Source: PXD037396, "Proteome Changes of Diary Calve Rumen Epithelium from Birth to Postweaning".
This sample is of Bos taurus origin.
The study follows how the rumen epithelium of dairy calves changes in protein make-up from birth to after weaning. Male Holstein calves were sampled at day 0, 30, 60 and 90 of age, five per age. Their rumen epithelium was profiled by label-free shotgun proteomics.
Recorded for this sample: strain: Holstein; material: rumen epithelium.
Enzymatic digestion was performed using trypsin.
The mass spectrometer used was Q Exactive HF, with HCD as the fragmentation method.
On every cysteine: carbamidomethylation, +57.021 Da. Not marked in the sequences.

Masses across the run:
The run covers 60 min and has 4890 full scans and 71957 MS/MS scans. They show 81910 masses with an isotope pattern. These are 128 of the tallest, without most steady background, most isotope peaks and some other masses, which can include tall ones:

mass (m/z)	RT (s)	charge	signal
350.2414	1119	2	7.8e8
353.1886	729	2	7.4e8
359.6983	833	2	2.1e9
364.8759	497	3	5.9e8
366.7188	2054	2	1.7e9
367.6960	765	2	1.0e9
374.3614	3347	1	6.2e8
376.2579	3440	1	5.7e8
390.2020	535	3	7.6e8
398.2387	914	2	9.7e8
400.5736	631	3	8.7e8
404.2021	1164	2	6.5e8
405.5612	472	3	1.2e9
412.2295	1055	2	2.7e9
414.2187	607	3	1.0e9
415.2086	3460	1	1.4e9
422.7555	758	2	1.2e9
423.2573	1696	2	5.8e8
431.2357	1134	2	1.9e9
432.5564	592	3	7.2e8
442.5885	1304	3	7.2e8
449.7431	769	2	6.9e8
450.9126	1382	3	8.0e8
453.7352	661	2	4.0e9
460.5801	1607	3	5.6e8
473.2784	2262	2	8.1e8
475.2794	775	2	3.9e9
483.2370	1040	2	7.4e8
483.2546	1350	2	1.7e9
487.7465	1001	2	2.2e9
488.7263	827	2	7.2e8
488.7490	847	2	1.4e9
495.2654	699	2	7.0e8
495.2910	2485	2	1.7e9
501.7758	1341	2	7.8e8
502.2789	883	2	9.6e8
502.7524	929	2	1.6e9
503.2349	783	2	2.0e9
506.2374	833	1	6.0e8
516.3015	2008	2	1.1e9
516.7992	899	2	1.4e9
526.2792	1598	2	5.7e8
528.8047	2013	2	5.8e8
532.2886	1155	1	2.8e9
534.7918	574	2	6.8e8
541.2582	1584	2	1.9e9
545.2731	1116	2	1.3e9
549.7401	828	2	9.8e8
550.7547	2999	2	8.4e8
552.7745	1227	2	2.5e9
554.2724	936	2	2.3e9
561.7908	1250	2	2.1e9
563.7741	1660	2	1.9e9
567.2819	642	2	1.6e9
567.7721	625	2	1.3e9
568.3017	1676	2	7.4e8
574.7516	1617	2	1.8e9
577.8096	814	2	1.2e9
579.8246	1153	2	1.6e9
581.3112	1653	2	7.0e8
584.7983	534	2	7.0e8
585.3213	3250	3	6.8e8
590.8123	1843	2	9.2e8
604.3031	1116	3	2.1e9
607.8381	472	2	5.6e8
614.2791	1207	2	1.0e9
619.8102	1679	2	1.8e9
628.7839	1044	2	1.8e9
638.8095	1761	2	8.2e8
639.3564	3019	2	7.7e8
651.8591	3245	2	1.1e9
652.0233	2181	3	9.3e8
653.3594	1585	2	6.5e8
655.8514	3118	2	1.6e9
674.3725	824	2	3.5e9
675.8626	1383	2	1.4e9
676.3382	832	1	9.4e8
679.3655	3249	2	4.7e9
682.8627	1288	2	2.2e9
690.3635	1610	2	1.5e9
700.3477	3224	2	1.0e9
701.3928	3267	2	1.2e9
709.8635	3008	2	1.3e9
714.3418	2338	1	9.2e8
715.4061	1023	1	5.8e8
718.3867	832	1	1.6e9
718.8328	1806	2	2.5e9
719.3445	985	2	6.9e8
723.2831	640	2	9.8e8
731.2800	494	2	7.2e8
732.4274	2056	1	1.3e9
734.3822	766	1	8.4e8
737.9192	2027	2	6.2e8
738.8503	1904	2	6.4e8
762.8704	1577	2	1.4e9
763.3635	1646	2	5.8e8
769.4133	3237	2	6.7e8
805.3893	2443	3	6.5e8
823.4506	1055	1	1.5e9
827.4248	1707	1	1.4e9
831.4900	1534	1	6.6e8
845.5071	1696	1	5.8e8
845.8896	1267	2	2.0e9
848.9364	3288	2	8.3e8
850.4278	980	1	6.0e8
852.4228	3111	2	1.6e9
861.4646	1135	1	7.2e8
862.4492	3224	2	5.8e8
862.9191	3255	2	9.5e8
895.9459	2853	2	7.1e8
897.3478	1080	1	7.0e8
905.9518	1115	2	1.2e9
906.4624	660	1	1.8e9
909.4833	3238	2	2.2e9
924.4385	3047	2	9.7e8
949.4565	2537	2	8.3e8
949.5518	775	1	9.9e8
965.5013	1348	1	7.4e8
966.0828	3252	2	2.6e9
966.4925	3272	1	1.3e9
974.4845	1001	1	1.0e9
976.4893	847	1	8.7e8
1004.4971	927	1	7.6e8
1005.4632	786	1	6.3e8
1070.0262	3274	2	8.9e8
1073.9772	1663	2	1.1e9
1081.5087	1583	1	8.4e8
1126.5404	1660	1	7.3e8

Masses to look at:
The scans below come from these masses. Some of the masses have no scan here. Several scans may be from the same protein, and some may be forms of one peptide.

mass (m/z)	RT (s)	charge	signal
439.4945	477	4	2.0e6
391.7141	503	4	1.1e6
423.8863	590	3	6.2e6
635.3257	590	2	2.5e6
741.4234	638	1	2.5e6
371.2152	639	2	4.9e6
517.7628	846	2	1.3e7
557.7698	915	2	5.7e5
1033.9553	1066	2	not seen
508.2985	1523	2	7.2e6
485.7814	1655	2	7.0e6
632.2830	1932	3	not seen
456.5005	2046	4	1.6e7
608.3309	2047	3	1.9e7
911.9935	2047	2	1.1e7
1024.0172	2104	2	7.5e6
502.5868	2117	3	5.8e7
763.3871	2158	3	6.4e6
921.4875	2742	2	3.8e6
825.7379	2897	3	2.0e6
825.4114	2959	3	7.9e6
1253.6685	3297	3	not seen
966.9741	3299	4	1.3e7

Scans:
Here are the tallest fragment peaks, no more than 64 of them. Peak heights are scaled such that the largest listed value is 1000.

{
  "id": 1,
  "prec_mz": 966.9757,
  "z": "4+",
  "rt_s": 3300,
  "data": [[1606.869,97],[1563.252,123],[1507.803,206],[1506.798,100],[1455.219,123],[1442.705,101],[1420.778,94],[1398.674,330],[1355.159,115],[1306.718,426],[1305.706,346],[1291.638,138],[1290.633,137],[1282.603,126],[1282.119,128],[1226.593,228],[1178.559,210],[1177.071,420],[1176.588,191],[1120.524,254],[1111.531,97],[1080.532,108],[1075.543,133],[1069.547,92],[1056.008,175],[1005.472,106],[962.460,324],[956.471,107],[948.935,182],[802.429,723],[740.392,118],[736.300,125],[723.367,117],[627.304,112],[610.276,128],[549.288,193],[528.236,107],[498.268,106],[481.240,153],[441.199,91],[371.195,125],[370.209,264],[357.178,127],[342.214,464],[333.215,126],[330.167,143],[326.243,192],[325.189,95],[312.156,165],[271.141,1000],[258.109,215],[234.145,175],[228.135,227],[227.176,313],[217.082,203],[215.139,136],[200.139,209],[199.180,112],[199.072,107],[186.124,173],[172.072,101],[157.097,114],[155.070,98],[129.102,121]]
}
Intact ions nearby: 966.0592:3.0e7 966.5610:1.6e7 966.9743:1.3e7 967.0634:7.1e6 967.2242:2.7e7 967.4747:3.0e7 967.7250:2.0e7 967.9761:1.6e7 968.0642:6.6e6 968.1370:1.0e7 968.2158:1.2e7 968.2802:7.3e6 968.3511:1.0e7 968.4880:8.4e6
Fragment ions: 234.15: y2 +SK, 333.22: y3 +V, 549.29: y5 +TD, 802.43: y8 +PGV, 962.46: y9 +C, 1075.54: y10 +L, 1176.59: y11 +T, 1442.71: y13 +HE, 948.94: y17^2+, 1005.47: y18^2+ +L, 1056.01: y19^2+ +T, 1120.52: y20^2+ +E, 1177.07: y21^2+ +L, 1226.59: y22^2+ +V, 1290.63: y23^2+ +Q, 1355.16: y24^2+ +E, 1398.67: y25^2+ +S, 1455.22: y26^2+ +L, 1563.25: y28^2+ +SE, 157.10: b2 +VG, 271.14: b3 +N, 370.21: b4 +V, 498.27: b5 +Q, 627.30: b6 +E, 740.39: b7 +L, 956.47: b9 +SE, 1069.55: b10 +L, 1111.53: y20-H2O^2+, 1282.12: y23-NH3^2+, 481.24: b5-NH3, 610.28: b6-NH3, 723.37: b7-NH3, 129.10: a2, 342.21: a4, 172.07: internal GN, 199.07: internal SE-H2O, 200.14: internal VQ-CO, 215.14: internal TL, 217.08: internal SE, 228.14: internal VQ, 258.11: internal QE, 312.16: internal ELS-H2O, 330.17: internal ELS, 357.18: internal VQE, 371.20: internal QEL
Candidate: VGNVQELSELSEQVLETLHDAMHETLCPGVTDVSK
Assignment confidence: firm
Could also be: none

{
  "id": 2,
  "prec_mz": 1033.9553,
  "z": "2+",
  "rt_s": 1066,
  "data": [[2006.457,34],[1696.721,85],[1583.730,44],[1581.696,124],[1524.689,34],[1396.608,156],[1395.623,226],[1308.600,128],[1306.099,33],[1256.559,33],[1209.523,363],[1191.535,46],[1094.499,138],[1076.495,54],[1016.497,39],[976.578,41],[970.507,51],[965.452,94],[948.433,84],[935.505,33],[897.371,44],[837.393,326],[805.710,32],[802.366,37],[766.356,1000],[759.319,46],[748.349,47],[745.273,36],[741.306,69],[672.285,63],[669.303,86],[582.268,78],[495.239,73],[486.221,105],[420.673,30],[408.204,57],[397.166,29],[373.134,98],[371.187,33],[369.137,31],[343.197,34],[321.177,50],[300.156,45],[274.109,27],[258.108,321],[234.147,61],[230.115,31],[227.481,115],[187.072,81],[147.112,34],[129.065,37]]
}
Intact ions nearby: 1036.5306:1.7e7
Fragment ions: 147.11: y1 +K, 234.15: y2 +S, 321.18: y3 +S, 408.20: y4 +S, 495.24: y5 +S, 582.27: y6 +S, 669.30: y7 +S, 766.36: y8 +P, 837.39: y9 +A, 965.45: y10 +Q, 1094.50: y11 +E, 1209.52: y12 +D, 1308.60: y13 +V, 1395.62: y14 +S, 1524.69: y15 +E, 1581.70: y16 +G, 1696.72: y17 +D, 129.07: b2 +AG, 258.11: b3 +E, 371.19: b4 +L, 486.22: b5 +D, 672.29: b7 +GE, 759.32: b8 +S, 748.35: y8-H2O, 948.43: y10-NH3, 1076.50: y11-H2O, 1191.54: y12-H2O, 741.31: b8-H2O, 230.12: a3, 343.20: a4, 187.07: internal GE, 300.16: internal GEL, 373.13: internal DEQ
Candidate: AGELDGESVDEQAPSSSSSSK
Assignment confidence: firm
Could also be: none

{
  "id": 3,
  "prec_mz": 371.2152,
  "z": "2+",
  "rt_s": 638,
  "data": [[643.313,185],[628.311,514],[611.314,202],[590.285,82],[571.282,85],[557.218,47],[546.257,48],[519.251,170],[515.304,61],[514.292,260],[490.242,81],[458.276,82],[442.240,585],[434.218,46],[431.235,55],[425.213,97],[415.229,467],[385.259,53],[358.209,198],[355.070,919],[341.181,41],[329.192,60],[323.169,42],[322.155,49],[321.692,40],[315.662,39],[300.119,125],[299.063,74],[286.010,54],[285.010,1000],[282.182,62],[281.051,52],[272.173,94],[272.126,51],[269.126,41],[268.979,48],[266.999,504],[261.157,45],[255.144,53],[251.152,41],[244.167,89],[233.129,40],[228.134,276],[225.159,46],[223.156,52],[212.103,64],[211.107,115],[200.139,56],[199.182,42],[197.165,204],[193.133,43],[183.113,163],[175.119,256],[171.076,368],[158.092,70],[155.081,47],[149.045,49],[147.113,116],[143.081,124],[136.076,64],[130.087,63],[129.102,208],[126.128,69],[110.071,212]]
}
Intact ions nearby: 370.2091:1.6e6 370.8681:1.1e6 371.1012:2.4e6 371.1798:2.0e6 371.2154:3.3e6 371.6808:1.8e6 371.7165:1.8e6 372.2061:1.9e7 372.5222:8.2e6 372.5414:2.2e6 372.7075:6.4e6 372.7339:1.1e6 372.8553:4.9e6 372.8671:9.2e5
Fragment ions: 147.11: y1 +K, 261.16: y2 +N, 358.21: y3 +P, 415.23: y4 +G, 228.13: b2 +LN, 129.10: y1-H2O, 130.09: y1-NH3, 341.18: y3-NH3, 611.31: y6-NH3, 211.11: b2-NH3, 200.14: a2
Candidate: LNVGPNK
Assignment confidence: firm
Could also be: none

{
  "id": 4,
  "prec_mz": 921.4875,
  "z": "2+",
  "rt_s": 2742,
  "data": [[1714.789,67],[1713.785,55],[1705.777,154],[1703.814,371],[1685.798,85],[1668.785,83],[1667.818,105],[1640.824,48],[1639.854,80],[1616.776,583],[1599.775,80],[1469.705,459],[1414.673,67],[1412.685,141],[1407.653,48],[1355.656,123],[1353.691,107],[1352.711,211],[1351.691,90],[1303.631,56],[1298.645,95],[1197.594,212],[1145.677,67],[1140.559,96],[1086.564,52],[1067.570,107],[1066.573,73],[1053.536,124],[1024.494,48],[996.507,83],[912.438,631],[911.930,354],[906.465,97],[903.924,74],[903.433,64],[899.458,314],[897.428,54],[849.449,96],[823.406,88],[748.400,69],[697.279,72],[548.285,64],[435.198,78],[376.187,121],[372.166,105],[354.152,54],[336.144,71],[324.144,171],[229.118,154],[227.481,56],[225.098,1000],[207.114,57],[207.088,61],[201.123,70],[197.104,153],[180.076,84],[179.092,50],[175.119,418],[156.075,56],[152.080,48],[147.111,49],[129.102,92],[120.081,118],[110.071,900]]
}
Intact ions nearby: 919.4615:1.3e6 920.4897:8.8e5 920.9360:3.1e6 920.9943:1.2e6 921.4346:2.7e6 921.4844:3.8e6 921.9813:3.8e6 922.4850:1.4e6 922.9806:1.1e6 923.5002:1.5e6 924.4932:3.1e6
Fragment ions: none made
Candidate: unidentified

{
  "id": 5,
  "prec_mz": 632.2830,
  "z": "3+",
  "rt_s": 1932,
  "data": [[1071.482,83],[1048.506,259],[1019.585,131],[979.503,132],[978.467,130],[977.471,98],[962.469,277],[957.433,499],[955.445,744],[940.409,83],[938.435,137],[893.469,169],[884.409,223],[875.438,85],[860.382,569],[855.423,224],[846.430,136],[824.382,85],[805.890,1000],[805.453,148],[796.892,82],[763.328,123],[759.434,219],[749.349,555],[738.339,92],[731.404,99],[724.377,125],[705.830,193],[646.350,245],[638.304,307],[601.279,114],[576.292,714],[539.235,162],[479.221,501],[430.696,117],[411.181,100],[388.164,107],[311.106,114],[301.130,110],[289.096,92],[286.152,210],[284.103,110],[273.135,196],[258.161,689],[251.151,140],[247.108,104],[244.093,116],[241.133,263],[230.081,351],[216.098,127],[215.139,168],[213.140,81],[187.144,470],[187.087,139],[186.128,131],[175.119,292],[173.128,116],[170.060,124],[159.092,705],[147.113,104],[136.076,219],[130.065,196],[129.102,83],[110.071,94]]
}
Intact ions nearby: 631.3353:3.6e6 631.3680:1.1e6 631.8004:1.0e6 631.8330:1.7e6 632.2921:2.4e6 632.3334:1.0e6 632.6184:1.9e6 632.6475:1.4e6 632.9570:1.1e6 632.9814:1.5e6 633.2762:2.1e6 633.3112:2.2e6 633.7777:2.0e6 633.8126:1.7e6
Fragment ions: 175.12: y1 +R, 763.33: y5, 860.38: y6 +P, 430.70: y6^2+, 957.43: y7 +P, 479.22: y7^2+, 1071.48: y8 +N, 251.15: b2 +IH, 411.18: b3 +C, 638.30: b5 +NL, 824.38: b6 +W, 938.44: b7 +N, 940.41: y7-NH3, 388.16: internal CNL, 110.07: imm H, 159.09: imm W
Candidate: IHCNLWNPPNQCWR
Assignment confidence: good
Could also be: none

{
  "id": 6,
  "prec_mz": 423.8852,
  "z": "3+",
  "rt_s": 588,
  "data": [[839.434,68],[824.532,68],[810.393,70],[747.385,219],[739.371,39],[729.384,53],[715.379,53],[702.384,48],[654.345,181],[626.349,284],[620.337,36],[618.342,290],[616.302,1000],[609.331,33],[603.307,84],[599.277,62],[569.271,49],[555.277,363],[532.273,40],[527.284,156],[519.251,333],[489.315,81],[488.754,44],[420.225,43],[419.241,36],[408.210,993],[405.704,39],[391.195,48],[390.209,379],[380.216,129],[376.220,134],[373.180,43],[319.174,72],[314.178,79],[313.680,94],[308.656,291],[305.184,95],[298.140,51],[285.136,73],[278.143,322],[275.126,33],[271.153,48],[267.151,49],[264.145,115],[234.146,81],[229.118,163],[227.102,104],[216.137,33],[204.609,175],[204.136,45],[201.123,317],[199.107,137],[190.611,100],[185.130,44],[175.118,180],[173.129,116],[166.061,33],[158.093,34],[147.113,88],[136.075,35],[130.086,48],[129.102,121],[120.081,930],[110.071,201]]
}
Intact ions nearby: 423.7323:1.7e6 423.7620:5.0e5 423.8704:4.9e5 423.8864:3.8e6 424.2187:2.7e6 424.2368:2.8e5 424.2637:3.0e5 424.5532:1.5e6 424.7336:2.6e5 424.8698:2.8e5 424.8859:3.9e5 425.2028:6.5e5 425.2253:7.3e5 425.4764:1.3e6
Fragment ions: 175.12: y1 +R, 319.17: y3 +GS, 390.21: y4 +A, 519.25: y5 +E, 616.30: y6 +P, 308.66: y6^2+, 715.38: y7 +V, 271.15: b2 +RN, 408.21: b3 +H, 204.61: b3^2+, 555.28: b4 +F, 278.14: b4^2+, 654.35: b5 +V, 158.09: y1-NH3, 373.18: y4-NH3, 599.28: y6-NH3, 380.22: a3, 527.28: a4, 626.35: a5, 199.11: internal PE-CO, 227.10: internal PE, 285.14: internal HF, 298.14: internal PEA, 110.07: imm H, 120.08: imm F
Candidate: RNHFVPEAGSR
Assignment confidence: firm
Could also be: none
Likely interfering peptide: VEEIAASK/2 at m/z 423.73, with 147.11: y1, 229.12: b2, 234.15: y2, 305.18: y3, 376.22: y4, 618.34: y6, 747.39: y7

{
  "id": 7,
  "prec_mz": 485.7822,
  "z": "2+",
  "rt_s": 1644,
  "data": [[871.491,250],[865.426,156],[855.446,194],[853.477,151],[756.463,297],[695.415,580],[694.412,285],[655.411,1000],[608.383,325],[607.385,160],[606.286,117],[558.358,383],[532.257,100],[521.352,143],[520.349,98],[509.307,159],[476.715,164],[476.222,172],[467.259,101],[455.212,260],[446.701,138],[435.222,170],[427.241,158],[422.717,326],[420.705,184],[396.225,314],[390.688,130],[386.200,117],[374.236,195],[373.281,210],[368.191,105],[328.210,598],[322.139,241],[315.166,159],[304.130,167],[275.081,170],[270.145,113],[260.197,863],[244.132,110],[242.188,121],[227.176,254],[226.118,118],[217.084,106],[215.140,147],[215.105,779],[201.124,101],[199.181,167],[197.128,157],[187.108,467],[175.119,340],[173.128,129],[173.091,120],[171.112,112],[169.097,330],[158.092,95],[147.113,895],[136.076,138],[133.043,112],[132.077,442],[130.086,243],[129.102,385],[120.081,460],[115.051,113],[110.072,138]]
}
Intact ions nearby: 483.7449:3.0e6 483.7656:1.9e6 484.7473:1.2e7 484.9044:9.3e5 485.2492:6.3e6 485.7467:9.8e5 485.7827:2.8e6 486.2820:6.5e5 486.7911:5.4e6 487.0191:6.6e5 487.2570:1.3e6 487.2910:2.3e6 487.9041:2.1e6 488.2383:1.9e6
Fragment ions: 147.11: y1 +K, 260.20: y2 +L, 374.24: y3 +N, 558.36: y5 +AL, 655.41: y6 +P, 328.21: y6^2+, 756.46: y7 +T, 871.49: y8 +D, 215.11: b2 +VD, 129.10: y1-H2O, 130.09: y1-NH3, 242.19: y2-H2O, 853.48: y8-H2O, 427.24: y8-H2O^2+, 187.11: a2, 270.15: internal TPA, 396.23: internal PALN, 509.31: internal PALNL
Candidate: VDTPALNLK
Assignment confidence: firm
Could also be: none

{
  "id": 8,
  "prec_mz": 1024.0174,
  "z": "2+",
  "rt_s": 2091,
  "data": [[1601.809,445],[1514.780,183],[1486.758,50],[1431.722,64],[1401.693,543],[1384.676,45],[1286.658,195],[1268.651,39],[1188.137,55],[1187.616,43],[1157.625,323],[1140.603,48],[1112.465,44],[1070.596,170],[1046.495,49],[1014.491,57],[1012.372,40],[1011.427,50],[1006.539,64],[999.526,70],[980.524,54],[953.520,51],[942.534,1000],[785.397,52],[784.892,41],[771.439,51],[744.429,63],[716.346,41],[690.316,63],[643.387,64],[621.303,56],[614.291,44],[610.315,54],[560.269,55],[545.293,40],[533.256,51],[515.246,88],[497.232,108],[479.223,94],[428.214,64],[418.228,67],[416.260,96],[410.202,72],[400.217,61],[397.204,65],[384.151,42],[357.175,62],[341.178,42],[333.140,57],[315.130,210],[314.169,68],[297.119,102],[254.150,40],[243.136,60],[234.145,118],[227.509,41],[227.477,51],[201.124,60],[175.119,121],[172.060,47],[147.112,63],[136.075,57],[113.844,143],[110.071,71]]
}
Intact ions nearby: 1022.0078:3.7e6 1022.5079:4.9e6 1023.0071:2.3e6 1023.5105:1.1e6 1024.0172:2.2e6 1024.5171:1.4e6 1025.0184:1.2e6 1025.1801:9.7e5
Fragment ions: 175.12: y1 +R, 416.26: y3 +QI, 643.39: y5 +NI, 744.43: y6 +T, 942.53: y8 +PT, 1070.60: y9 +Q, 1157.63: y10 +S, 1286.66: y11 +E, 1401.69: y12 +D, 1514.78: y13 +I, 1601.81: y14 +S, 333.14: b4, 533.26: b6 +IS, 1140.60: y10-NH3, 1268.65: y11-H2O, 1384.68: y12-NH3, 315.13: b4-H2O, 428.21: b5-H2O, 515.25: b6-H2O, 201.12: internal SI
Candidate: ASSSISIDESQPTTNIQIR
Assignment confidence: firm
Could also be: none

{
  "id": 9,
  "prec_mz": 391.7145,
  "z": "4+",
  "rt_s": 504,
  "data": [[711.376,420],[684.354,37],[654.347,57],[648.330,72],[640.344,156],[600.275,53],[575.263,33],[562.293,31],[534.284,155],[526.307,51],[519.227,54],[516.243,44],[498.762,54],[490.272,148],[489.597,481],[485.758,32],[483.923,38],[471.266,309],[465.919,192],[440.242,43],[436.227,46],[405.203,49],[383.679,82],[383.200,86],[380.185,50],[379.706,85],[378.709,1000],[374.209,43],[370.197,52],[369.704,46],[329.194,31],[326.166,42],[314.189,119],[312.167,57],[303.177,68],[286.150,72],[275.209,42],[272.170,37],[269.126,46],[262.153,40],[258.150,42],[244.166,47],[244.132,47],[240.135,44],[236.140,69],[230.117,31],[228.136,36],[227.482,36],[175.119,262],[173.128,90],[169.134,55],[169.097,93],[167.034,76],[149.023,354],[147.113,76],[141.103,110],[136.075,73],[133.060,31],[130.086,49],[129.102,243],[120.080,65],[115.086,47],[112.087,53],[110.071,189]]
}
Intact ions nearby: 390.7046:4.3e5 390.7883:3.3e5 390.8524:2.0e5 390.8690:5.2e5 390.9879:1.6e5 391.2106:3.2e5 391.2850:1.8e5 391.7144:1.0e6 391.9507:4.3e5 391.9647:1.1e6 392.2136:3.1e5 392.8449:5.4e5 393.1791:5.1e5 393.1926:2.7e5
Fragment ions: 175.12: y1 +R, 303.18: y3 +AG, 374.21: y4 +A, 471.27: y5 +P, 236.14: y5^2+, 314.19: y6^2+ +R, 378.71: y7^2+ +E, 436.23: y8^2+ +D, 485.76: y9^2+ +V, 534.28: y10^2+ +P, 465.92: y13^3+ +ATR, 489.60: y14^3+ +A, 169.10: b2 +PA, 240.14: b3 +A, 286.15: y3-NH3, 369.70: y7-H2O^2+, 370.20: y7-NH3^2+, 654.35: y12-NH3^2+, 141.10: a2, 329.19: internal ATR, 383.20: internal ERP, 112.09: imm R-NH3
Candidate: PAATRPVDERPAAGR
Assignment confidence: firm
Could also be: none

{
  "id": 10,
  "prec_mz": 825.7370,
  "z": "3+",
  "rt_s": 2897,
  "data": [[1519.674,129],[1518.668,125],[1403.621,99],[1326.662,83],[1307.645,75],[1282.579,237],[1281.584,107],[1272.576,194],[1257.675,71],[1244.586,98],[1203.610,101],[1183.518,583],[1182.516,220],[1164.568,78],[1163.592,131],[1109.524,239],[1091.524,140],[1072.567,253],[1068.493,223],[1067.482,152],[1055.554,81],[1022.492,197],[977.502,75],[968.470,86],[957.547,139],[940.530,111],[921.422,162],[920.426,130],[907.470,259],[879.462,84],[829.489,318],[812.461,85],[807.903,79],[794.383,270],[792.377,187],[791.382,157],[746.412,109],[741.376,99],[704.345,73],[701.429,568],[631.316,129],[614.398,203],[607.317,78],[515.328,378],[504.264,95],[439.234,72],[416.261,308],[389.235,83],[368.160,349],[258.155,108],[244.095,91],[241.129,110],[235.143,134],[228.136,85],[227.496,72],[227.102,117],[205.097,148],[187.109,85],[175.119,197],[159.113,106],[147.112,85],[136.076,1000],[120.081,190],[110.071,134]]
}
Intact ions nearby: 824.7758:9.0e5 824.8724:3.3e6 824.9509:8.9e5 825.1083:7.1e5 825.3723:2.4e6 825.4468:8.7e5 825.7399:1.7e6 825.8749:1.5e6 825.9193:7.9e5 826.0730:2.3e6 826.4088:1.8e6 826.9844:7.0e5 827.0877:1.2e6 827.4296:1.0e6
Fragment ions: 175.12: y1 +R, 416.26: y4 +GAI, 515.33: y5 +V, 614.40: y6 +V, 701.43: y7 +S, 829.49: y8 +Q, 957.55: y9 +Q, 1072.57: y10 +D, 1203.61: y11 +M, 258.16: b2 +TR, 631.32: b5 +PEF, 794.38: b6 +Y, 907.47: b7 +L, 1022.49: b8 +N(deam), 1109.52: b9 +S, 1272.58: b10 +Y, 1403.62: b11 +M, 1518.67: b12 +D, 812.46: y8-NH3, 940.53: y9-NH3, 1055.55: y10-NH3, 241.13: b2-NH3, 1091.52: b9-H2O, 1244.59: a10, 159.11: internal SV-CO, 187.11: internal SV, 227.10: internal PE, 244.10: internal DQ, 120.08: imm F, 136.08: imm Y, 1519.67: b12 M+1
Candidate: TRPEFYLN(deam)SYMDQQSVVGAIR
Assignment confidence: firm
Could also be: none

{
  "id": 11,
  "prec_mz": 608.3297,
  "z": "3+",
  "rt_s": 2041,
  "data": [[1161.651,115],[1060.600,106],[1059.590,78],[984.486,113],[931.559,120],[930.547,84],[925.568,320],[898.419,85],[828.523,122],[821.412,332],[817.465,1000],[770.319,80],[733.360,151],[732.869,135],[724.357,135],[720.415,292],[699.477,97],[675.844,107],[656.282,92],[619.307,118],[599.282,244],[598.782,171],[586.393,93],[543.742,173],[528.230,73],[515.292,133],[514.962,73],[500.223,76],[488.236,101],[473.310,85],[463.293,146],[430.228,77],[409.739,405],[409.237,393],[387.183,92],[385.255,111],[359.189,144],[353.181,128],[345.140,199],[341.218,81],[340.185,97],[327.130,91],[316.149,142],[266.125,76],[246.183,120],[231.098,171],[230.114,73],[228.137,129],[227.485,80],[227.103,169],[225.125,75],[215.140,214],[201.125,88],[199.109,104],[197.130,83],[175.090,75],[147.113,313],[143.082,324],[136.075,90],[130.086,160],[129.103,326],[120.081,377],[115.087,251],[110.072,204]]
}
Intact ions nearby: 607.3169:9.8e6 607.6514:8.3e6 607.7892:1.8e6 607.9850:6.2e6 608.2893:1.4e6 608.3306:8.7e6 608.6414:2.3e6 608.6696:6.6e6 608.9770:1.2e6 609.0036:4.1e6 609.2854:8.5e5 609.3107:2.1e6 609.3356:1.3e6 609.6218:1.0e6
Fragment ions: 147.11: y1 +K, 246.18: y2 +V, 473.31: y4 +NL, 586.39: y5 +L, 699.48: y6 +I, 828.52: y7 +E, 925.57: y8 +P, 463.29: y8^2+, 528.23: b4, 656.28: b5 +Q, 770.32: b6 +N, 898.42: b7 +K, 619.31: b10^2+ +PEI, 675.84: b11^2+ +L, 732.87: b12^2+ +N, 129.10: y1-H2O, 130.09: y1-NH3, 724.36: b12-NH3^2+, 500.22: a4, 341.22: internal ILN, 110.07: imm H, 120.08: imm F
Candidate: FDQHQNKPEILNLVK
Assignment confidence: firm
Could also be: none

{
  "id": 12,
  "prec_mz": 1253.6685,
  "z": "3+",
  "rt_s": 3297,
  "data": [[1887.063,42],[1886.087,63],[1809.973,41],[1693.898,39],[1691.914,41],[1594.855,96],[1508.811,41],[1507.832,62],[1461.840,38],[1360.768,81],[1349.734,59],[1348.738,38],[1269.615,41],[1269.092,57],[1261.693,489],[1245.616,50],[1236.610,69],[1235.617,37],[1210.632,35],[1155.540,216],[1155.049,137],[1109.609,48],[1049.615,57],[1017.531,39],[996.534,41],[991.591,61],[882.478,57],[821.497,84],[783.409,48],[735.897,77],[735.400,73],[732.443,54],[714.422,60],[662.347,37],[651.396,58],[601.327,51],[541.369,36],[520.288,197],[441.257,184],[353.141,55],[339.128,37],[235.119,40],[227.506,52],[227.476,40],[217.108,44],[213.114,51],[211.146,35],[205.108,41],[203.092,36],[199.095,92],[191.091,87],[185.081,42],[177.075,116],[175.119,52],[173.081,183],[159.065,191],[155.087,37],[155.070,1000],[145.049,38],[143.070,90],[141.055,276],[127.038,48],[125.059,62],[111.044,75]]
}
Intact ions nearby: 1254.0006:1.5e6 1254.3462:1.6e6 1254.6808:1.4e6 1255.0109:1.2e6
Fragment ions: 175.12: y1 +R, 520.29: y4 +PTF, 732.44: y6 +VI, 1049.62: y9 +FAV, 1261.69: y11 +PD, 1360.77: y12 +V, 1507.83: y13 +F, 1594.86: y14 +S, 441.26: b5, 651.40: b7 +PI, 821.50: b9 +GI, 991.59: b11 +GI, 1348.74: b15, 1461.84: b16 +I, 1691.91: b18 +TE, 714.42: y6-H2O, 1017.53: b21-H2O^2+, 1349.73: b15 M+1
Candidate: RGGAVPIGIGIGNADITEMQTLSFVPDFAVVIPTFR
Assignment confidence: good
Could also be: none

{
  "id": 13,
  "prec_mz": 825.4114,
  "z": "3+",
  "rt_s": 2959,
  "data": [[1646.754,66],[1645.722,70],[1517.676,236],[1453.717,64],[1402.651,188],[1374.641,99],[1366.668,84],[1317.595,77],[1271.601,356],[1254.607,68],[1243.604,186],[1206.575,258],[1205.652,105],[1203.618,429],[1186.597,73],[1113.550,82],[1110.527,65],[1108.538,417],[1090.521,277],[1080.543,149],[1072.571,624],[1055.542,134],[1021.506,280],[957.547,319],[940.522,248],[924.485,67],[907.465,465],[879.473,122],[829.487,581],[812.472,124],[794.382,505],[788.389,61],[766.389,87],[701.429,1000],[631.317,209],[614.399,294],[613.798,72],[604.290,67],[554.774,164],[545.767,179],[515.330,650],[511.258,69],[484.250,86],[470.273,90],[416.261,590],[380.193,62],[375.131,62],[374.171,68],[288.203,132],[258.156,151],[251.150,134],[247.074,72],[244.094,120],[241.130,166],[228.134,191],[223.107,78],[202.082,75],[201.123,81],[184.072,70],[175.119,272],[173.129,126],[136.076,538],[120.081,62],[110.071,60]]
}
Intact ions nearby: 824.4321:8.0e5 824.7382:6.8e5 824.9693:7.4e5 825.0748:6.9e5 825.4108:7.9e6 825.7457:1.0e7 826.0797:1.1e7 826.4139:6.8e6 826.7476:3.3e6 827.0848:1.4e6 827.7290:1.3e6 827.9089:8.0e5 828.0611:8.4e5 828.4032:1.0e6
Compared with scan 10, this peptide measures about 0.98 Da lighter. The peaks in common include that scan's y4, y5, y6, y7, y8, y9, y10 and y11. Moved by the same mass: that scan's b8 to 1021.51, b9 to 1108.54, b10 to 1271.60, b11 to 1402.65, b12 to 1517.68.
Fragment ions: 175.12: y1 +R, 288.20: y2 +I, 416.26: y4 +GA, 515.33: y5 +V, 614.40: y6 +V, 701.43: y7 +S, 829.49: y8 +Q, 957.55: y9 +Q, 1072.57: y10 +D, 1203.62: y11 +M, 1366.67: y12 +Y, 1453.72: y13 +S, 258.16: b2 +TR, 484.25: b4 +PE, 631.32: b5 +F, 794.38: b6 +Y, 907.47: b7 +L, 1021.51: b8 +N, 511.26: b8^2+, 1108.54: b9 +S, 554.77: b9^2+, 1271.60: b10 +Y, 1402.65: b11 +M, 1517.68: b12 +D, 1645.72: b13 +Q, 940.52: y9-NH3, 470.27: y9-H2O^2+, 1055.54: y10-NH3, 1186.60: y11-NH3, 241.13: b2-NH3, 1090.52: b9-H2O, 545.77: b9-H2O^2+, 766.39: a6, 879.47: a7, 1080.54: a9, 1243.60: a10, 1374.64: a11, 184.07: internal NS-H2O, 202.08: internal NS, 228.13: internal LN, 244.09: internal DQ, 247.07: internal MD, 374.17: internal PEF, 375.13: internal MDQ, 120.08: imm F, 136.08: imm Y
Candidate: TRPEFYLNSYMDQQSVVGAIR
Assignment confidence: firm
Could also be: none

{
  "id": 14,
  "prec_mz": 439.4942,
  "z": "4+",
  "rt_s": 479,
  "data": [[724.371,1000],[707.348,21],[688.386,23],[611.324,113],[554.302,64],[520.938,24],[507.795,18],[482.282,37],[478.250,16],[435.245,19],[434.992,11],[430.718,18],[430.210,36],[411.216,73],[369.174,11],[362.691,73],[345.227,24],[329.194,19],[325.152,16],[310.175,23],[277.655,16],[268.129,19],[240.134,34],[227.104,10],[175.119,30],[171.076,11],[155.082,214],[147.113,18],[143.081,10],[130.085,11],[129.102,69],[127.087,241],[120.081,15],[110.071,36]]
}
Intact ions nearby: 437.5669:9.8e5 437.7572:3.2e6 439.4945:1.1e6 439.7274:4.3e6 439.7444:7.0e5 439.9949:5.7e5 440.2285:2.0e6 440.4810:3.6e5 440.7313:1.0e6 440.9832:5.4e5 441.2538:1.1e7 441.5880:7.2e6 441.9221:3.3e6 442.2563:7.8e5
Fragment ions: 147.11: y1 +K, 478.25: y4 +TTE, 688.39: y6 +PL, 507.80: y9^2+ +PTK, 129.10: y1-H2O, 130.09: y1-NH3, 240.13: b2-H2O, 369.17: b3-H2O, 434.99: p-H2O^4+, 435.25: p-NH3^4+
Candidate: EKEPEKPTKPLTTEK
Assignment confidence: good
Could also be: none

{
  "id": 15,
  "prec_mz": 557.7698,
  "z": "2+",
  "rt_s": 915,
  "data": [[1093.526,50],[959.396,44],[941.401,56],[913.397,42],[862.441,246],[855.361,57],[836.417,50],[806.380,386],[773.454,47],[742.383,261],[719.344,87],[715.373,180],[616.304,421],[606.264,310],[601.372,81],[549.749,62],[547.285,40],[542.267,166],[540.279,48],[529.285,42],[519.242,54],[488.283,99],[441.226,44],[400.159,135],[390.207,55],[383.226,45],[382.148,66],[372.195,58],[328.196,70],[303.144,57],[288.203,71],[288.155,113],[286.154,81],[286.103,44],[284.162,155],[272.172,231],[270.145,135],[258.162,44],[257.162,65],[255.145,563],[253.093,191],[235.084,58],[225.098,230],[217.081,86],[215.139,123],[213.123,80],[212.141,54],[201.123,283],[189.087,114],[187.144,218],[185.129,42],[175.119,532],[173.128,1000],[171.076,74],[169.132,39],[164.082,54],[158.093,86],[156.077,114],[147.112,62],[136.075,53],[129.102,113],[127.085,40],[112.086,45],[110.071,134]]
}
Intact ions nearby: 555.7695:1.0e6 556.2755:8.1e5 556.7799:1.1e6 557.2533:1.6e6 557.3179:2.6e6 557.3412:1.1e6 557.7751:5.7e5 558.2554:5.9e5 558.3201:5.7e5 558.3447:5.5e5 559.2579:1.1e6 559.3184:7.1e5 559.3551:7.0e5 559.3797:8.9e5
Against scan 6, this peptide measures about 155.11 Da lighter. The peaks in common include scan 6's y1, y4, y6 and y7. Moved by the same mass: scan 6's b3 to 253.09 (b2 here), b4 to 400.16 (b3 here).
Fragment ions: 175.12: y1 +R, 390.21: y4 +AGS, 616.30: y6 +PE, 715.37: y7 +V, 862.44: y8 +F, 253.09: b2 +N(deam)H, 400.16: b3 +F, 158.09: y1-NH3, 372.20: y4-H2O, 235.08: b2-H2O, 382.15: b3-H2O, 225.10: a2, 110.07: imm H, 112.09: imm R-NH3
Candidate: N(deam)HFVPEAGSR
Assignment confidence: firm
Could also be: none

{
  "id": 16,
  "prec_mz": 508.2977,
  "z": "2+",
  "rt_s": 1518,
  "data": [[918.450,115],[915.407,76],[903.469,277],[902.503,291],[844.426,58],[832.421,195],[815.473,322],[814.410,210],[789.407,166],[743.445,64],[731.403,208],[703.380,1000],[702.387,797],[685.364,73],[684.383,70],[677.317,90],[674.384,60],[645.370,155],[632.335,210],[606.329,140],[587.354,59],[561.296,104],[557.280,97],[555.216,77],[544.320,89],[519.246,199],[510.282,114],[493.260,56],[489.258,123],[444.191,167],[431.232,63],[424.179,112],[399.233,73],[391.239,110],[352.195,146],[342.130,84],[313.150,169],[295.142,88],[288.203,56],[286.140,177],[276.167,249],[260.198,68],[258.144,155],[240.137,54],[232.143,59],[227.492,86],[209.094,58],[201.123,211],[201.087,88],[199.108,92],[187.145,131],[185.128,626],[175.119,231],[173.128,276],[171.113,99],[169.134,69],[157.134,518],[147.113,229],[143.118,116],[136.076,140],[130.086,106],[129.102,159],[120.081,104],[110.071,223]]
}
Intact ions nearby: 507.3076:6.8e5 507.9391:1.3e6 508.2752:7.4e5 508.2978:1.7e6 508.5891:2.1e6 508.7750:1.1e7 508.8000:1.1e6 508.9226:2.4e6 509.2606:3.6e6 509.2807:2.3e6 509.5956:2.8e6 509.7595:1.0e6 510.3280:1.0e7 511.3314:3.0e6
Fragment ions: 175.12: y1 +R, 288.20: y2 +I, 544.32: y4 +QQ, 645.37: y5 +T, 702.39: y6 +G, 815.47: y7 +I, 902.50: y8 +S, 201.12: b2 +LS, 399.23: y3-NH3, 684.38: y6-H2O, 685.36: y6-NH3, 173.13: a2, 258.14: internal SIG
Candidate: LSIGTQQIR
Assignment confidence: firm
Could also be: none

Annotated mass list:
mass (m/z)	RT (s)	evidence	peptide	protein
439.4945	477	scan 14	EKEPEKPTKPLTTEK	SMAP1
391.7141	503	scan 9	PAATRPVDERPAAGR	COL6A3
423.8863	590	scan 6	RNHFVPEAGSR	COL6A3
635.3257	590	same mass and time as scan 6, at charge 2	RNHFVPEAGSR	COL6A3
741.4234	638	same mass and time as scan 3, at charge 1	LNVGPNK	COL6A3
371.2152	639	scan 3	LNVGPNK	COL6A3
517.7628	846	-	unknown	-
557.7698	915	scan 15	N(deam)HFVPEAGSR	COL6A3
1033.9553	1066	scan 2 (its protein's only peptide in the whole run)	AGELDGESVDEQAPSSSSSSK	CDC42EP4 (rests on one peptide)
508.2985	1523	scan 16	LSIGTQQIR	COL6A3
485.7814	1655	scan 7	VDTPALNLK	COL6A3
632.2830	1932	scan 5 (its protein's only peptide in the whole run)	IHCNLWNPPNQCWR	Trappin-6 (O62652) (rests on one peptide)
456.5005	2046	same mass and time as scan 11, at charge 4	FDQHQNKPEILNLVK	COL6A3
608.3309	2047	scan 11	FDQHQNKPEILNLVK	COL6A3
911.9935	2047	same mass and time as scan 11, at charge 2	FDQHQNKPEILNLVK	COL6A3
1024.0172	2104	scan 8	ASSSISIDESQPTTNIQIR	NSFL1C
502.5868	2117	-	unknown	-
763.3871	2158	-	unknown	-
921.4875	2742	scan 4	unknown	-
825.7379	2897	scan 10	TRPEFYLN(deam)SYMDQQSVVGAIR	COL6A3
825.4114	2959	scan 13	TRPEFYLNSYMDQQSVVGAIR	COL6A3
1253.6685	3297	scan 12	RGGAVPIGIGIGNADITEMQTLSFVPDFAVVIPTFR	COL6A3
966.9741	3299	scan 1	VGNVQELSELSEQVLETLHDAMHETLCPGVTDVSK	COL6A3

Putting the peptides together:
- Scans 1, 3, 6, 7, 9, 10, 11, 12, 13, 15 and 16: 10 peptides of Collagen type VI alpha 3 chain (COL6A3, A0AAA9TAB4). These scans cover residues 101-109, 719-733, 785-793, 905-925, 986-1021, 1295-1301, 1557-1567, 1628-1662 and 2723-2737 of its 3061 residues.